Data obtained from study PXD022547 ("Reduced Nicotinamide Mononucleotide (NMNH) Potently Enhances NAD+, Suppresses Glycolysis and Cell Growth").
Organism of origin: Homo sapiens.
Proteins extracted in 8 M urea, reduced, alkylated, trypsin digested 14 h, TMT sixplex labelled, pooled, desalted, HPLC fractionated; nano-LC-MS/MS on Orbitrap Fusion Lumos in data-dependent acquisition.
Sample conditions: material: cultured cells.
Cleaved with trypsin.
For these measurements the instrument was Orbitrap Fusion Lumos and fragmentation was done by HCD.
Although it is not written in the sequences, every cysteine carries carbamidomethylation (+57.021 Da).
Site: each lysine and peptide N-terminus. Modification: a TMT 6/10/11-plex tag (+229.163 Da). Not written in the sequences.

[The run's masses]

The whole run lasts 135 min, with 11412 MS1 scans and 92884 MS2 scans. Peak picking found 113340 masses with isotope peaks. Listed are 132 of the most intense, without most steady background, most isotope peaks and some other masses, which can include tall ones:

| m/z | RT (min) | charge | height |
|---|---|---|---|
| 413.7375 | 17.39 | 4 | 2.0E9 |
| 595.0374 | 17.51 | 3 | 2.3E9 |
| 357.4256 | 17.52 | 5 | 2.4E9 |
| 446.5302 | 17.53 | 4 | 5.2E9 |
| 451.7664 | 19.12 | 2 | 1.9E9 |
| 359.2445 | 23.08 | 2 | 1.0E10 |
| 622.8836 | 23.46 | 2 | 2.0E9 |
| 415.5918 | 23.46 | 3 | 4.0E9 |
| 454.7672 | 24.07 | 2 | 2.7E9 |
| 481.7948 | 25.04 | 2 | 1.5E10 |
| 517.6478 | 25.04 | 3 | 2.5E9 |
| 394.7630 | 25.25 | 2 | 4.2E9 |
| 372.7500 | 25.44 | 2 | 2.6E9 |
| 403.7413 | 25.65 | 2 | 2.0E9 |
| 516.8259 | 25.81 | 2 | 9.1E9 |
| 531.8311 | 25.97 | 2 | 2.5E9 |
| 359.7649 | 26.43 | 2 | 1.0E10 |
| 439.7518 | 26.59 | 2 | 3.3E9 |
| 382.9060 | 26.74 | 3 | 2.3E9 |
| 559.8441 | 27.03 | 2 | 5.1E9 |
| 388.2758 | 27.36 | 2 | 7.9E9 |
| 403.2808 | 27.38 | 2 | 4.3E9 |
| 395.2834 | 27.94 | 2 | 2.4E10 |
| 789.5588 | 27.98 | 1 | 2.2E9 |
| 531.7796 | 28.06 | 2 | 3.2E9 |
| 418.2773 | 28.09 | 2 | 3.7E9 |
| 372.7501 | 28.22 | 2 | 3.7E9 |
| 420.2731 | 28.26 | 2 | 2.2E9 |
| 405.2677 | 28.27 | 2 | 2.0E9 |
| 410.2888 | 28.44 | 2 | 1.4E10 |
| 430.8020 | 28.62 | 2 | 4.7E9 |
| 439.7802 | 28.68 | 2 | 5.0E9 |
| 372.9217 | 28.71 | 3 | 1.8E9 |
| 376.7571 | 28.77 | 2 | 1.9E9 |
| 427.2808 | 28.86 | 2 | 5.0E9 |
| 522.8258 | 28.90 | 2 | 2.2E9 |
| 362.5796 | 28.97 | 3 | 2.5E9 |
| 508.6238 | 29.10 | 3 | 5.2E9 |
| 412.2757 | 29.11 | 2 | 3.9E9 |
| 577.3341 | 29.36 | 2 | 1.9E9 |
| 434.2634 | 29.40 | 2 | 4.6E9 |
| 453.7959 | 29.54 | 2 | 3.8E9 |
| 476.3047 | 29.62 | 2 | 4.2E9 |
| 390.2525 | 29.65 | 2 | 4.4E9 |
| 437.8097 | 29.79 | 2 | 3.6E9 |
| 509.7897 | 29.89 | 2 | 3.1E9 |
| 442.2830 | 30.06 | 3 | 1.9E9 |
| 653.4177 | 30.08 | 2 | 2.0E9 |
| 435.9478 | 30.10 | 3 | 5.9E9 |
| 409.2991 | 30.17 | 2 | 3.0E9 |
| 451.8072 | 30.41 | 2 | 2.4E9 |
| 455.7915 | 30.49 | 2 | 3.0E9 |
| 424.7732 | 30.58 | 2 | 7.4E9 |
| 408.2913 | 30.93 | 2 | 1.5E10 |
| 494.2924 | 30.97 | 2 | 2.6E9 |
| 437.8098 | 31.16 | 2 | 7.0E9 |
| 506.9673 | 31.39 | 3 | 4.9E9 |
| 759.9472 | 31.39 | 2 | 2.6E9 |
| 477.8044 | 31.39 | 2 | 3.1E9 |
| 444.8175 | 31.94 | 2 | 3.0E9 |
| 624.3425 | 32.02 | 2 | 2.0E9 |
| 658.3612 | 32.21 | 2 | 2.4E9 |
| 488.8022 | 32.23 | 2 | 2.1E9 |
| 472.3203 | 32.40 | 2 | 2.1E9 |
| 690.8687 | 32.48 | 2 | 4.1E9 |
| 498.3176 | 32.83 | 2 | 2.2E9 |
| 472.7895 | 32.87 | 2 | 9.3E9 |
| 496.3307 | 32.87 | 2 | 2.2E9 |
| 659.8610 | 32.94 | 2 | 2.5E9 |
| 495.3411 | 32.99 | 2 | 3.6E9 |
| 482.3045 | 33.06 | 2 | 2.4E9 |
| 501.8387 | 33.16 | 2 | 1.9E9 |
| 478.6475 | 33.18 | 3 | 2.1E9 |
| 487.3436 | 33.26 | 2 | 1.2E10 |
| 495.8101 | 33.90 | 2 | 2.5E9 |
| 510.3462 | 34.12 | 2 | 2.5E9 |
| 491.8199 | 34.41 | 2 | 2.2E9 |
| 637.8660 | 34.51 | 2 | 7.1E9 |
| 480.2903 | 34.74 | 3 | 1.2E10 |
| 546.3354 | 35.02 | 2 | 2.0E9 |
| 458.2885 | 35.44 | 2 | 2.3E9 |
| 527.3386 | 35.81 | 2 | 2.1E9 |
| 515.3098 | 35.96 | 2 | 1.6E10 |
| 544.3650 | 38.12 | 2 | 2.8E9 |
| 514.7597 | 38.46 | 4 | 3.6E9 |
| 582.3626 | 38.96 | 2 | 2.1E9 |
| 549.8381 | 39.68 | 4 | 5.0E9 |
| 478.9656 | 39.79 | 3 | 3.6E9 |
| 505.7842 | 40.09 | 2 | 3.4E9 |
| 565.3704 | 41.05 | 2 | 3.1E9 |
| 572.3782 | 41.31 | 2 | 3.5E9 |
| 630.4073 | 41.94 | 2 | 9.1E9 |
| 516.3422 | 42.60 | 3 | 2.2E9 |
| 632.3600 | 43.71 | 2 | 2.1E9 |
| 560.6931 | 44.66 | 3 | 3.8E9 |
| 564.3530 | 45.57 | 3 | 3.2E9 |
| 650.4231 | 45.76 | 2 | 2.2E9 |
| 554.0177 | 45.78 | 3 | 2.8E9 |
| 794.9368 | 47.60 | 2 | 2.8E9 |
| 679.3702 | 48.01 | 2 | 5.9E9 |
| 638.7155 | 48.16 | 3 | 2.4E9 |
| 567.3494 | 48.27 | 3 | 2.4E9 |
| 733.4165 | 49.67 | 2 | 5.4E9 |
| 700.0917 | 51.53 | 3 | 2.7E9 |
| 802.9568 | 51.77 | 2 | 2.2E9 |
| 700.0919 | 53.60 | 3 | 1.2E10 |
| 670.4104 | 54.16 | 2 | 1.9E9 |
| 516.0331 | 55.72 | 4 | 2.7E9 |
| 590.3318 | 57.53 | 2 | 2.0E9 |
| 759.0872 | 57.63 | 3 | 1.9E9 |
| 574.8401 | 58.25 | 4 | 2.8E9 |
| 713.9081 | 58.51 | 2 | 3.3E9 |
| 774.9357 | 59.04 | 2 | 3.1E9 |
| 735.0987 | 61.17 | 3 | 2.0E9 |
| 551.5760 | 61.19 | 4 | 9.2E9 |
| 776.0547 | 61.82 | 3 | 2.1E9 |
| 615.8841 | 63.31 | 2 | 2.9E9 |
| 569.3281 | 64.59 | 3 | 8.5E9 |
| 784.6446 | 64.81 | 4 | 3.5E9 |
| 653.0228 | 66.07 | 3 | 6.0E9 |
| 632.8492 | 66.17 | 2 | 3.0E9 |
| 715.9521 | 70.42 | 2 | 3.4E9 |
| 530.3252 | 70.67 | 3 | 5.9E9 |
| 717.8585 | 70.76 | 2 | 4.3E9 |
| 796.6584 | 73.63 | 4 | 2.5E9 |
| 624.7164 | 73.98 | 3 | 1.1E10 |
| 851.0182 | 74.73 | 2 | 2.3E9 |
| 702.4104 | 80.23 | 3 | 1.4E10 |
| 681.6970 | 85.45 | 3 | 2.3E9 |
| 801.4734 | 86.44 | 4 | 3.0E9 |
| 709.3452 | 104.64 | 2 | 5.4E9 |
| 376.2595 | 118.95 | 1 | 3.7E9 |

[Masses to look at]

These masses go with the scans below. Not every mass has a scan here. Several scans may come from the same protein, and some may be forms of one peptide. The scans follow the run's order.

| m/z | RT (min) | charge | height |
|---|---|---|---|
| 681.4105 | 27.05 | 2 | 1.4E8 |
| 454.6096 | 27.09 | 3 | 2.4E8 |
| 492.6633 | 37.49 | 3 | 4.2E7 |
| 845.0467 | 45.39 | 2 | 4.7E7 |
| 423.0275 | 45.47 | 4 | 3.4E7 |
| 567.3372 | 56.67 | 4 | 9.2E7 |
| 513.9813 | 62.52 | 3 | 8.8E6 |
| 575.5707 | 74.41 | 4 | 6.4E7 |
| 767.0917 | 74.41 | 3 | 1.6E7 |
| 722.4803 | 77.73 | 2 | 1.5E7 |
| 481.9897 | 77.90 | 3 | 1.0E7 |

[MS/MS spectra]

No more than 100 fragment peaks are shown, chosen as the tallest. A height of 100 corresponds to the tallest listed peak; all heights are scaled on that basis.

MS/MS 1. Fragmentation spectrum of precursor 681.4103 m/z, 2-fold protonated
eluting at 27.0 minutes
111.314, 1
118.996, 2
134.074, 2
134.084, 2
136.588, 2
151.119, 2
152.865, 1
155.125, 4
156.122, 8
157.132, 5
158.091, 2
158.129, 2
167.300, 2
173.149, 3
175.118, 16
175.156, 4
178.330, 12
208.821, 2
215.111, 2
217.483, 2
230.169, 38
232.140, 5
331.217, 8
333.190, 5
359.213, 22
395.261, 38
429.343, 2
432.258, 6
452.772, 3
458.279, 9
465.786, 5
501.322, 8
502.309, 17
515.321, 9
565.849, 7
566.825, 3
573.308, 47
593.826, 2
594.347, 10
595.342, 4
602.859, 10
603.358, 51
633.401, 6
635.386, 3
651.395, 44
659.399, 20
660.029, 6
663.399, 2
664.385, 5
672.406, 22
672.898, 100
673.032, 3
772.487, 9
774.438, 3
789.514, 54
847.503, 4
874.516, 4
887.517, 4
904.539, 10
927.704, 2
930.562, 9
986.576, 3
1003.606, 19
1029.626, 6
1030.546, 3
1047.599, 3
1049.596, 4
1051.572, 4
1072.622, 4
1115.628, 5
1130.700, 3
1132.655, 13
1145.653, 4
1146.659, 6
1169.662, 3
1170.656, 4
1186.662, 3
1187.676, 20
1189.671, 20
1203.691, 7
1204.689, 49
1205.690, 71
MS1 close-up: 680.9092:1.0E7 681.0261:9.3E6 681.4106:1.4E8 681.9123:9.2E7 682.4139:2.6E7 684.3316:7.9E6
Peptide matches:
  EVDKVTGR, 99%
Protein: Small ribosomal subunit protein eS21 (RPS21, P63220)
Identified fragments:
  672.898 p-NH3^2
  789.514 y5
  573.308 b3
  230.169 whole tag
  395.261 y5^2
  359.213 b1
  672.406 p-H2O^2
  1003.606 y7
  502.309 y7^2
  175.118 y1
  904.539 y6
  594.347 b7^2
  930.562 b4
  515.321 b5^2
  458.279 b2
  772.487 y5-NH3
  331.217 a1
  565.849 b6^2
  432.258 y4
  1029.626 b5
  465.786 b4^2
  232.140 y2
  333.190 y3
  1170.656 b7-NH3
  887.517 y6-NH3
  1130.700 b6
  986.576 y7-NH3
  452.772 y6^2
  215.111 y2-NH3
  158.091 y1-NH3

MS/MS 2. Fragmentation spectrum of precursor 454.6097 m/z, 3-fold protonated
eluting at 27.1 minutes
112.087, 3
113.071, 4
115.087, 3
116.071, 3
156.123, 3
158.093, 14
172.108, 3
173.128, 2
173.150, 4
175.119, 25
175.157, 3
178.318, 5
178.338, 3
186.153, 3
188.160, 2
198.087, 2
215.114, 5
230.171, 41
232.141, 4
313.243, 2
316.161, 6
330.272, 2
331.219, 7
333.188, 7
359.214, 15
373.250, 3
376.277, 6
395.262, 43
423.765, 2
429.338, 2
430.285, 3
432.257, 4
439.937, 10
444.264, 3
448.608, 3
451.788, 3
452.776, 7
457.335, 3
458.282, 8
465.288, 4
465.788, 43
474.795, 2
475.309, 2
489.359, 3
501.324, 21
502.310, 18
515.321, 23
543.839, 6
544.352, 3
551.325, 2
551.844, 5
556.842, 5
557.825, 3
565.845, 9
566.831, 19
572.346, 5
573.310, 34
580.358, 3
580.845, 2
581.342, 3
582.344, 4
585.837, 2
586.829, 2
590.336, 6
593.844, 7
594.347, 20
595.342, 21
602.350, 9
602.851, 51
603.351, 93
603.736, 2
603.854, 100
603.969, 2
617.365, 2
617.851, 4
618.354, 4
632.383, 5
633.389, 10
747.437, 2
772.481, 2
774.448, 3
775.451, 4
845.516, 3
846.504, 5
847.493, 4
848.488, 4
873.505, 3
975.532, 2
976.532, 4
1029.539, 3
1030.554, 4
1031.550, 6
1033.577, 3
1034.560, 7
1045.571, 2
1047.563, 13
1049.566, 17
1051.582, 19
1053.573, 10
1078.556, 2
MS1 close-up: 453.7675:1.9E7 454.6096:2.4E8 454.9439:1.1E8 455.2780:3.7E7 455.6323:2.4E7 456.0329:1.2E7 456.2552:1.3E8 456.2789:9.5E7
The same neutral mass as scan 1, at another charge and at about the same time. Shared peaks include that scan's b6^2, y1, y2, y3, y4, y5^2, y6^2 and y7^2.
Peptide matches:
  EVDKVTGR, 99%
Protein: Small ribosomal subunit protein eS21 (RPS21, P63220)
Identified fragments:
  395.262 y5^2
  465.788 b4^2
  230.171 whole tag
  573.310 b3
  175.119 y1
  515.321 b5^2
  502.310 y7^2
  359.214 b1
  158.093 y1-NH3
  565.845 b6^2
  458.282 b2
  333.188 y3
  452.776 y6^2
  331.219 a1
  316.161 y3-NH3
  215.114 y2-NH3
  556.842 b6-H2O^2
  432.257 y4
  232.141 y2
  448.608 p-H2O^3
  444.264 y6-NH3^2
  430.285 a2
  112.087 imm R-NH3
  585.837 b7-NH3^2

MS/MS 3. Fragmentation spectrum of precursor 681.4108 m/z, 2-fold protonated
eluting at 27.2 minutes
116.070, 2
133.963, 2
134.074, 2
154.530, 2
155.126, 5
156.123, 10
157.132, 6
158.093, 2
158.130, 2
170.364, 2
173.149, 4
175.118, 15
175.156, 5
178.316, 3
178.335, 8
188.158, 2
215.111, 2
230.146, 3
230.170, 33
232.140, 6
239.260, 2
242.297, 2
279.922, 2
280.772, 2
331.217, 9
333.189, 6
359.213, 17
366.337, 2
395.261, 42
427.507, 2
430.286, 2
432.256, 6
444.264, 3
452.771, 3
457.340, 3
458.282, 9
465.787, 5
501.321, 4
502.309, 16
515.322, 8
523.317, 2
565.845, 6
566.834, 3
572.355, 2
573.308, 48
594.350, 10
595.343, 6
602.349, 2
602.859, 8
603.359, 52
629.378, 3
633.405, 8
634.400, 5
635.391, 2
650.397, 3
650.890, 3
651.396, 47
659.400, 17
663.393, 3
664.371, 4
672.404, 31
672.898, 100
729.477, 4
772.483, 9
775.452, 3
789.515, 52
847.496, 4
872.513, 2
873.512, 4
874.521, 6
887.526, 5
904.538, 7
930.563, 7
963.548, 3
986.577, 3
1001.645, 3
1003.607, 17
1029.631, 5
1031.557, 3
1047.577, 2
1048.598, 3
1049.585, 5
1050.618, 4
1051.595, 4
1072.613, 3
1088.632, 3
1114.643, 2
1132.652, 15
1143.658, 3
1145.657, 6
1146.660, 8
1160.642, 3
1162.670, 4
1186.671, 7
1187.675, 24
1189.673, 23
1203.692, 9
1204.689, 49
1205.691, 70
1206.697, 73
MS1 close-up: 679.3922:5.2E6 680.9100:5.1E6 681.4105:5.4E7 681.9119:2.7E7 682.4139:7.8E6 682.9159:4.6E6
The same neutral mass as scan 2, at another charge and at about the same time. The peaks in common include that scan's b6^2, y1, y2, y3, y4, y5^2, y6^2 and y7^2.
Peptide matches:
  EVDKVTGR, 99%
Protein: Small ribosomal subunit protein eS21 (RPS21, P63220)
Identified fragments:
  672.898 p-NH3^2
  789.515 y5
  573.308 b3
  395.261 y5^2
  230.170 whole tag
  672.404 p-H2O^2
  359.213 b1
  1003.607 y7
  502.309 y7^2
  175.118 y1
  594.350 b7^2
  772.483 y5-NH3
  331.217 a1
  458.282 b2
  515.322 b5^2
  930.563 b4
  904.538 y6
  232.140 y2
  565.845 b6^2
  432.256 y4
  333.189 y3
  465.787 b4^2
  1029.631 b5
  452.771 y6^2
  444.264 y6-NH3^2
  986.577 y7-NH3
  1001.645 a5
  430.286 a2
  158.093 y1-NH3
  215.111 y2-NH3

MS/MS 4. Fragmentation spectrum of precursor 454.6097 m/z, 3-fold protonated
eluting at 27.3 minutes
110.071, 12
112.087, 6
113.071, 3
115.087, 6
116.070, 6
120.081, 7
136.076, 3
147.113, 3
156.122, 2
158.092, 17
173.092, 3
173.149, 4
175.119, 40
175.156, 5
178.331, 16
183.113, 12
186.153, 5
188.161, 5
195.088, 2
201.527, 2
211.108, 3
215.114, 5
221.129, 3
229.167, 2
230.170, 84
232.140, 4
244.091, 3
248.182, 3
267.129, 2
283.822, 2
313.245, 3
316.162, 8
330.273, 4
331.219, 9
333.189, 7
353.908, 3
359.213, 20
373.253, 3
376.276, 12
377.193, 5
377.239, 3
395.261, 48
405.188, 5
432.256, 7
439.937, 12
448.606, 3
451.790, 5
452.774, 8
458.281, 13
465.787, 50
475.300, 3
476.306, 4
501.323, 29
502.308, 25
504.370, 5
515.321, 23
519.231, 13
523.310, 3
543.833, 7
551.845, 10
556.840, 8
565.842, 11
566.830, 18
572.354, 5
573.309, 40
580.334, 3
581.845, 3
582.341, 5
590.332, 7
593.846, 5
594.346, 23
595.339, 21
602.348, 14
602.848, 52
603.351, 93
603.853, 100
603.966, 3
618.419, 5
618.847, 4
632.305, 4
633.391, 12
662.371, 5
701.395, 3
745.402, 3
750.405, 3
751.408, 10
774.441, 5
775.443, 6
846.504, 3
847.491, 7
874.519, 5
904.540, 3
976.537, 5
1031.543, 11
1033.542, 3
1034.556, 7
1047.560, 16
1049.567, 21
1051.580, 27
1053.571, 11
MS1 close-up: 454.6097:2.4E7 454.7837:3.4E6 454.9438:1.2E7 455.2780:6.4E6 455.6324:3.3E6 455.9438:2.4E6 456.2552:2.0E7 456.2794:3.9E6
The same precursor as scan 2 and at about the same time. Shared peaks include that scan's b6^2, y1, y2, y3, y4, y5^2, y6^2 and y7^2.
Peptide matches:
  EVDKVTGR, 99%
Protein: Small ribosomal subunit protein eS21 (RPS21, P63220)
Identified fragments:
  230.170 whole tag
  465.787 b4^2
  395.261 y5^2
  175.119 y1
  573.309 b3
  502.308 y7^2
  515.321 b5^2
  359.213 b1
  158.092 y1-NH3
  458.281 b2
  565.842 b6^2
  331.219 a1
  452.774 y6^2
  316.162 y3-NH3
  556.840 b6-H2O^2
  333.189 y3
  432.256 y4
  112.087 imm R-NH3
  215.114 y2-NH3
  232.140 y2
  448.606 p-H2O^3
  904.540 y6

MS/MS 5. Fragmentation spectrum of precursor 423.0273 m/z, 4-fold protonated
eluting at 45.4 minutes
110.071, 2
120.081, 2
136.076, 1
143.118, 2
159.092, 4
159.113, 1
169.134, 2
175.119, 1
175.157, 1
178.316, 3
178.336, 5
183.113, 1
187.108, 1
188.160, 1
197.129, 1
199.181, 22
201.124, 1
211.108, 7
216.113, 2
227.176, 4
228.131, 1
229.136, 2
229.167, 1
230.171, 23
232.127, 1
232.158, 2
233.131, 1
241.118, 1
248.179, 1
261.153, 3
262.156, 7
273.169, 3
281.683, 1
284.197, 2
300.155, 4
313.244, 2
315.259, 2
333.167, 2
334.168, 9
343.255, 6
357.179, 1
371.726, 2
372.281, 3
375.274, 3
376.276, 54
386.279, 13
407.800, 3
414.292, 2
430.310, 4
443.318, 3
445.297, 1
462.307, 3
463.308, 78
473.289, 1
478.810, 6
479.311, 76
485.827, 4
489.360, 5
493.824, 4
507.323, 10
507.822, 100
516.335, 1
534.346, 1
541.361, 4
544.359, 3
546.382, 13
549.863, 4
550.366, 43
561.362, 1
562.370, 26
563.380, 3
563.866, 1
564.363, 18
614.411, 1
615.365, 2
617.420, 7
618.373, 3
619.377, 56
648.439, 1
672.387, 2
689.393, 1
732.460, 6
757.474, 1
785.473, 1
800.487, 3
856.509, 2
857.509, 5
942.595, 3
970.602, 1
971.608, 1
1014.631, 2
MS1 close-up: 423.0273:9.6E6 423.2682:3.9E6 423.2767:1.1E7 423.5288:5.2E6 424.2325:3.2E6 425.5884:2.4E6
Peptide matches:
  LAKADGIVSK, 99%
Protein: Small ribosomal subunit protein eS21 (RPS21, P63220)
Identified fragments:
  507.822 b6^2
  463.308 y2
  479.311 b5^2
  376.276 y1
  230.171 whole tag
  564.363 b7^2
  386.279 b3^2
  343.255 b1
  315.259 a1
  414.292 b2
  615.365 internal AKAD
  1014.631 b6
  232.158 y2^2
  445.297 y2-H2O
  357.179 internal ADGI
  159.113 internal VS-CO
  187.108 internal VS

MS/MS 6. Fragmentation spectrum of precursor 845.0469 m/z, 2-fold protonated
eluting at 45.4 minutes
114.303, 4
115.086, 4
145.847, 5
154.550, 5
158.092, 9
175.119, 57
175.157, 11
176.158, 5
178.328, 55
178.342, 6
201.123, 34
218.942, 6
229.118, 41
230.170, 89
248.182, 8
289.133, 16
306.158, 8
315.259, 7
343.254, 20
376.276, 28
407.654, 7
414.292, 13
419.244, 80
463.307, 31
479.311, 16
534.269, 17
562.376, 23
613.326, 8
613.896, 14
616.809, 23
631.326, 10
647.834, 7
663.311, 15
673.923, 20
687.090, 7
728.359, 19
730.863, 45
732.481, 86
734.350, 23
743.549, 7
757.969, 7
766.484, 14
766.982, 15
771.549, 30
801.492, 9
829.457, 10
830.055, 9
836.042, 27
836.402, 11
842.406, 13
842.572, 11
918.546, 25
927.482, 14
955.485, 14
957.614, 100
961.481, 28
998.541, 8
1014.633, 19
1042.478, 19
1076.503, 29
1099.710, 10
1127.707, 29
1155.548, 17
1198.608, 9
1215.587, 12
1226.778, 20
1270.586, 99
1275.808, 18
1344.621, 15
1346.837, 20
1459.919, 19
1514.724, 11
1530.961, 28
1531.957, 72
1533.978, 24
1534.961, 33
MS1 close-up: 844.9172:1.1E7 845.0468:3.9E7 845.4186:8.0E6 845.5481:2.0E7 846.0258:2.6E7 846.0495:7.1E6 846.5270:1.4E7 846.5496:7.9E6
The same neutral mass as scan 5, at another charge and at about the same time. Shared peaks include scan 5's b1, b2, b5^2, b6, y1 and y2.
Peptide matches:
  LAKADGIVSK, 99%
Protein: Small ribosomal subunit protein eS21 (RPS21, P63220)
Identified fragments:
  957.614 b5
  230.170 whole tag
  732.481 y5
  463.307 y2
  771.549 b3
  1127.707 b7
  376.276 y1
  836.042 p-H2O^2
  918.546 y7
  562.376 y3
  1346.837 y9
  673.923 y9^2
  343.254 b1
  1226.778 b8
  1014.633 b6
  1275.808 y8
  479.311 b5^2
  613.896 b8^2
  414.292 b2
  743.549 a3
  315.259 a1

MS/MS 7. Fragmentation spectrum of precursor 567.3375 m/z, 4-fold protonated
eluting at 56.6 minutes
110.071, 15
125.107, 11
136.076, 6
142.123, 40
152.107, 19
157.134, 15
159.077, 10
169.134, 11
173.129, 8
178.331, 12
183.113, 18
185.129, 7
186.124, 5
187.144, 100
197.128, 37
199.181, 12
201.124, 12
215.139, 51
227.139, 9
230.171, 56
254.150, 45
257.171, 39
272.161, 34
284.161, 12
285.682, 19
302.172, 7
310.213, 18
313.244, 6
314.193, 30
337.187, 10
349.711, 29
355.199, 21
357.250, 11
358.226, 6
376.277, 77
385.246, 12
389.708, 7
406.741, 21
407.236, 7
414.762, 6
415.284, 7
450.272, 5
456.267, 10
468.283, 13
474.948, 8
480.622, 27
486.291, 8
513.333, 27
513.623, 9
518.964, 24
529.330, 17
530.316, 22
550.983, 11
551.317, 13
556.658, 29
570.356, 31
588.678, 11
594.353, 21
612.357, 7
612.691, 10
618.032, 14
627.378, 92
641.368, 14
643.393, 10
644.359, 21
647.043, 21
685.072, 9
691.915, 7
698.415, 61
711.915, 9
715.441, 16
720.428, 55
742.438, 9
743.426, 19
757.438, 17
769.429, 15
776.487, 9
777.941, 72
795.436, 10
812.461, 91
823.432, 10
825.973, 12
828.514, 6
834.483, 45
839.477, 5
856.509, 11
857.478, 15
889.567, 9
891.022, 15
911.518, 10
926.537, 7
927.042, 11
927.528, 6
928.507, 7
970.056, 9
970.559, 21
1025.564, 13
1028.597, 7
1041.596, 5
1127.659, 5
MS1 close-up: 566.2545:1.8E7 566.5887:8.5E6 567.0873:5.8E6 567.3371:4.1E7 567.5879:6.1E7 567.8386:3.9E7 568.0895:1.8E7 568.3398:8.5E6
Peptide matches: unidentified

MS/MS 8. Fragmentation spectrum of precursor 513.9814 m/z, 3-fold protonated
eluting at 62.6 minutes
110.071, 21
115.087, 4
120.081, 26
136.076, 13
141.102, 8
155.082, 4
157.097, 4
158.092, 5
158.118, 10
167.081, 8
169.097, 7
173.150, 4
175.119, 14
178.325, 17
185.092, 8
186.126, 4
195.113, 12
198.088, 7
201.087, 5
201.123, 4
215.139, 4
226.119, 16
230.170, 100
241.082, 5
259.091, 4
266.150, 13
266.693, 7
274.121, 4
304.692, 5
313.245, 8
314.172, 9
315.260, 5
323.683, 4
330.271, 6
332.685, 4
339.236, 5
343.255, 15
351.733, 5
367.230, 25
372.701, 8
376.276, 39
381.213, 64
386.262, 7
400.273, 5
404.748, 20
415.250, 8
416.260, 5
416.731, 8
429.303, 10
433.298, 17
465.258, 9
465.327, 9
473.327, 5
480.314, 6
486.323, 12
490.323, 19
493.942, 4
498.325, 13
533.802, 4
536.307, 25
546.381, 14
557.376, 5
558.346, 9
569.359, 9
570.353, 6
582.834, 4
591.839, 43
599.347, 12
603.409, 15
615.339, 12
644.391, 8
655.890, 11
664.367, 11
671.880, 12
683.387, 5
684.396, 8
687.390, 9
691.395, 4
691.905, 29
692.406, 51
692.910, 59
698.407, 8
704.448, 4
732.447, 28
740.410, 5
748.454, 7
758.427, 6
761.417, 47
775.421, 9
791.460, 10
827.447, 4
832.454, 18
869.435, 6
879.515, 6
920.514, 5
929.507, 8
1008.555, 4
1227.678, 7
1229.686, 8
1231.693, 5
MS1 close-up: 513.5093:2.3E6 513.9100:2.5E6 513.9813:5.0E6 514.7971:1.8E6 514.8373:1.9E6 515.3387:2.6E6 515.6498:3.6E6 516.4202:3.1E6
Peptide matches:
  LFLEFERK, 99%
Protein: Protein regulator of cytokinesis 1 (PRC1, O43663)
Identified fragments:
  230.170 whole tag
  376.276 y1
  732.447 b4
  120.081 imm F
  404.748 y4^2
  490.323 b2
  603.409 b3
  343.255 b1
  599.347 y7^2
  791.460 y4-NH3
  644.391 y3-NH3
  266.693 y2^2
  879.515 b5
  315.260 a1
  920.514 y5-NH3
  1008.555 b6
  582.834 b7^2

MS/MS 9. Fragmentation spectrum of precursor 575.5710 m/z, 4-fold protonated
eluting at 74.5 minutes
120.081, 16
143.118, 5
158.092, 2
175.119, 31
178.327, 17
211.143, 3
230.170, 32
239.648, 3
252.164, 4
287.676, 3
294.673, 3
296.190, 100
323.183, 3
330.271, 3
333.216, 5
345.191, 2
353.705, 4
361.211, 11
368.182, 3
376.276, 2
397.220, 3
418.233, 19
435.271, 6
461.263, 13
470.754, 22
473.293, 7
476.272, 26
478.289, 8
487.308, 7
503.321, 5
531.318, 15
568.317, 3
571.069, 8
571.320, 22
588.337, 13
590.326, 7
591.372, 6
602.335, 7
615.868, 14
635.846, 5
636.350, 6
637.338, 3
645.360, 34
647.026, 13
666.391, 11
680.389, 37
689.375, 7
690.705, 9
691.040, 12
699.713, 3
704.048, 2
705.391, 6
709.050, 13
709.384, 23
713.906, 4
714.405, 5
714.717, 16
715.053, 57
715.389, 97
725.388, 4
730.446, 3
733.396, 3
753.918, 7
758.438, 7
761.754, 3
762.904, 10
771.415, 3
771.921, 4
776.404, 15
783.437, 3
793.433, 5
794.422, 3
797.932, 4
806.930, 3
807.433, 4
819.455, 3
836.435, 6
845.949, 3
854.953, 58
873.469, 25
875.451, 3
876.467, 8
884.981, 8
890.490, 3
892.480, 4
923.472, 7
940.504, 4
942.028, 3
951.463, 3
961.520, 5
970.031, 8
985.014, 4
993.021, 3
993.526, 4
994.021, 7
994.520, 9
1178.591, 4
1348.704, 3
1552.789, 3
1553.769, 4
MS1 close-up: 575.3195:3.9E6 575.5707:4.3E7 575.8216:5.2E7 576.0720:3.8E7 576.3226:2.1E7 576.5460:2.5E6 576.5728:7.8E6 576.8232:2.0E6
Peptide matches:
  MGIGGLDKEFSDIFRR, 99%
Protein: Vesicle-fusing ATPase (NSF, P46459)
Identified fragments:
  296.190 y4^2
  854.953 b12^2
  680.389 b9^2
  645.360 b5
  230.170 whole tag
  175.119 y1
  476.272 y9^3
  873.469 b7
  709.384 b15^3 isotope
  470.754 y7^2
  571.320 y12^3
  418.233 b2
  120.081 imm F
  531.318 b3
  776.404 y6-NH3
  615.868 b8^2
  588.337 b4
  647.026 y15^3
  461.263 y3-NH3
  709.050 b15^3
  361.211 b1
  762.904 y10-NH3^2
  876.467 y13-NH3^2
  884.981 y13^2
  478.289 y3
  571.069 p-H2O^4
  970.031 y15^2
  473.293 internal DK
  602.335 internal DKE
  923.472 y7-NH3
  689.375 y5-NH3
  590.326 y13^3
  753.918 b10^2
  487.308 internal KE
  758.438 b6
  705.391 y9-NH3^2
  591.372 y4
  714.405 y9^2 isotope
  503.321 a3
  961.520 y15-NH3^2
  793.433 y6
  333.216 a1
  353.705 y5^2
  940.504 y7
  713.906 y9^2
  771.921 y10^2 isotope
  819.455 y11-NH3^2
  287.676 y4-NH3^2
  397.220 y6^2
  845.949 b12-H2O^2
  730.446 a6
  771.415 y10^2
  239.648 y3^2
  158.092 y1-NH3
  345.191 y5-NH3^2

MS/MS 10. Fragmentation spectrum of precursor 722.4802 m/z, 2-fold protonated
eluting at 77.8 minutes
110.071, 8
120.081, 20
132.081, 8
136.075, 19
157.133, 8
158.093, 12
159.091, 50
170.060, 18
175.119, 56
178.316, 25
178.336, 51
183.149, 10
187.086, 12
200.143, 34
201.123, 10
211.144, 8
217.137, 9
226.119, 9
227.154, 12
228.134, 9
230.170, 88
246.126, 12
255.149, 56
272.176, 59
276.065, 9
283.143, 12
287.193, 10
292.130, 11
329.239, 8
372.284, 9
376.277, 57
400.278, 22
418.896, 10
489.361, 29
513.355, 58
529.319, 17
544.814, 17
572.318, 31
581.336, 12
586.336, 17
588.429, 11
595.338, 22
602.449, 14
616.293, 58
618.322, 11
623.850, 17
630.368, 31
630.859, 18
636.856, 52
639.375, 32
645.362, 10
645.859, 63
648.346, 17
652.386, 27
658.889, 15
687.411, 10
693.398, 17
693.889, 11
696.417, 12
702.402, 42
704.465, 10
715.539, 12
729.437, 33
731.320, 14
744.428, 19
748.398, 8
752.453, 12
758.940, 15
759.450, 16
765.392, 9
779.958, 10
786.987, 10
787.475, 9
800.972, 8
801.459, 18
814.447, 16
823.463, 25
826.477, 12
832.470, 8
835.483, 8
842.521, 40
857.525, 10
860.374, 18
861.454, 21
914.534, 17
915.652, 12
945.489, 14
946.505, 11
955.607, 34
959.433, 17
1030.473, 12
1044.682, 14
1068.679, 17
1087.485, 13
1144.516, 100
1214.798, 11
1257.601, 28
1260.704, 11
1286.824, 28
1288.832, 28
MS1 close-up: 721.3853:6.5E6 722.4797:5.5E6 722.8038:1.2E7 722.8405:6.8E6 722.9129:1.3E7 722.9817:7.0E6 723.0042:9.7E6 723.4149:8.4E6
Peptide matches:
  GIETVLLIK, 99%
Protein: Structural maintenance of chromosomes protein 6 (SMC6, Q96SB8)
Identified fragments:
  230.170 whole tag
  376.277 y1
  842.521 b6
  955.607 b7
  729.437 b5
  630.368 b4
  489.361 y2
  400.278 b2
  529.319 b3
  1068.679 b8
  602.449 y3
  1044.682 y7
  915.652 y6
  715.539 y4
  287.193 b1
  372.284 a2

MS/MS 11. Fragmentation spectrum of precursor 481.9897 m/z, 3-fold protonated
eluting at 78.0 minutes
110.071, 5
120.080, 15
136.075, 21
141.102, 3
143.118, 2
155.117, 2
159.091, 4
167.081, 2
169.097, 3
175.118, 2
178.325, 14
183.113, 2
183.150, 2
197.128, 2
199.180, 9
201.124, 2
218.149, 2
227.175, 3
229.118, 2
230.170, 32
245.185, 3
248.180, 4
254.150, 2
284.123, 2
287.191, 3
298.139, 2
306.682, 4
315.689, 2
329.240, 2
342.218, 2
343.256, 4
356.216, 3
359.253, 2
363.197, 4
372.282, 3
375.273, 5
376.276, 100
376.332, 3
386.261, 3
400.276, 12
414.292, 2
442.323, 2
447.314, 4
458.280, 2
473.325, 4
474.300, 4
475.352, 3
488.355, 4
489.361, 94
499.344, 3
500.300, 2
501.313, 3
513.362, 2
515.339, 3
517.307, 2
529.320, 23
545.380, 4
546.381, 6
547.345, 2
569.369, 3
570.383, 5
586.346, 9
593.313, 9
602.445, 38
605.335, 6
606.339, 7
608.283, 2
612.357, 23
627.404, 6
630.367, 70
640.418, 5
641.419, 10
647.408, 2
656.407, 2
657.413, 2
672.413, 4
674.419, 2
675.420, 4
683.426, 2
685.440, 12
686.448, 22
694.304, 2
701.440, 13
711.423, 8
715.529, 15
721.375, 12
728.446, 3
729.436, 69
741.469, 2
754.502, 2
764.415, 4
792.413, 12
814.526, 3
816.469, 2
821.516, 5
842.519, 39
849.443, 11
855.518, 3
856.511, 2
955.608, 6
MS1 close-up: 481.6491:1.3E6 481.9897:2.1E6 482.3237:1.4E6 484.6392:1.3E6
Same neutral mass as scan 10, at another charge and at about the same time. Shared peaks include scan 10's b4, b5, b6, b7, y1, y2, y3 and y4.
Peptide matches:
  GIETVLLIK, 99%
Protein: Structural maintenance of chromosomes protein 6 (SMC6, Q96SB8)
Identified fragments:
  376.276 y1
  489.361 y2
  630.367 b4
  729.436 b5
  842.519 b6
  602.445 y3
  230.170 whole tag
  529.320 b3
  612.357 b4-H2O
  715.529 y4
  701.440 a5
  400.276 b2
  199.180 internal LL-CO
  711.423 b5-H2O
  955.608 b7
  570.383 y8-H2O^2
  227.175 internal LL
  287.191 b1
  814.526 a6
  372.282 a2
  245.185 y2^2
  201.124 internal TV
  183.113 internal TV-H2O
  359.253 y1-NH3

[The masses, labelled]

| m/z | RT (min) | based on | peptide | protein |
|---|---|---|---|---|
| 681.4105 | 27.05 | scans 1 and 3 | EVDKVTGR | RPS21 |
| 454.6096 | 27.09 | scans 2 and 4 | EVDKVTGR | RPS21 |
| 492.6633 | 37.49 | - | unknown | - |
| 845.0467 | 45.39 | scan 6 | LAKADGIVSK | RPS21 |
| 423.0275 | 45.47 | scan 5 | LAKADGIVSK | RPS21 |
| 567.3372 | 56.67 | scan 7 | unknown | - |
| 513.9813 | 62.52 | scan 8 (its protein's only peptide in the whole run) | LFLEFERK | PRC1 (rests on one peptide) |
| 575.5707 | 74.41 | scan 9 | MGIGGLDKEFSDIFRR | NSF |
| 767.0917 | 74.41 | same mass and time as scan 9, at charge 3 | MGIGGLDKEFSDIFRR | NSF |
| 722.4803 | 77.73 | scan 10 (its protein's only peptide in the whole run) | GIETVLLIK | SMC6 (rests on one peptide) |
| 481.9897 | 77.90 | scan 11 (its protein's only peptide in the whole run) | GIETVLLIK | SMC6 (rests on one peptide) |

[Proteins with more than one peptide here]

- Scans 1, 2, 3, 4, 5 and 6: 2 peptides of Small ribosomal subunit protein eS21 (RPS21, P63220). These scans cover residues 38-45 and 72-81 of its 83 residues.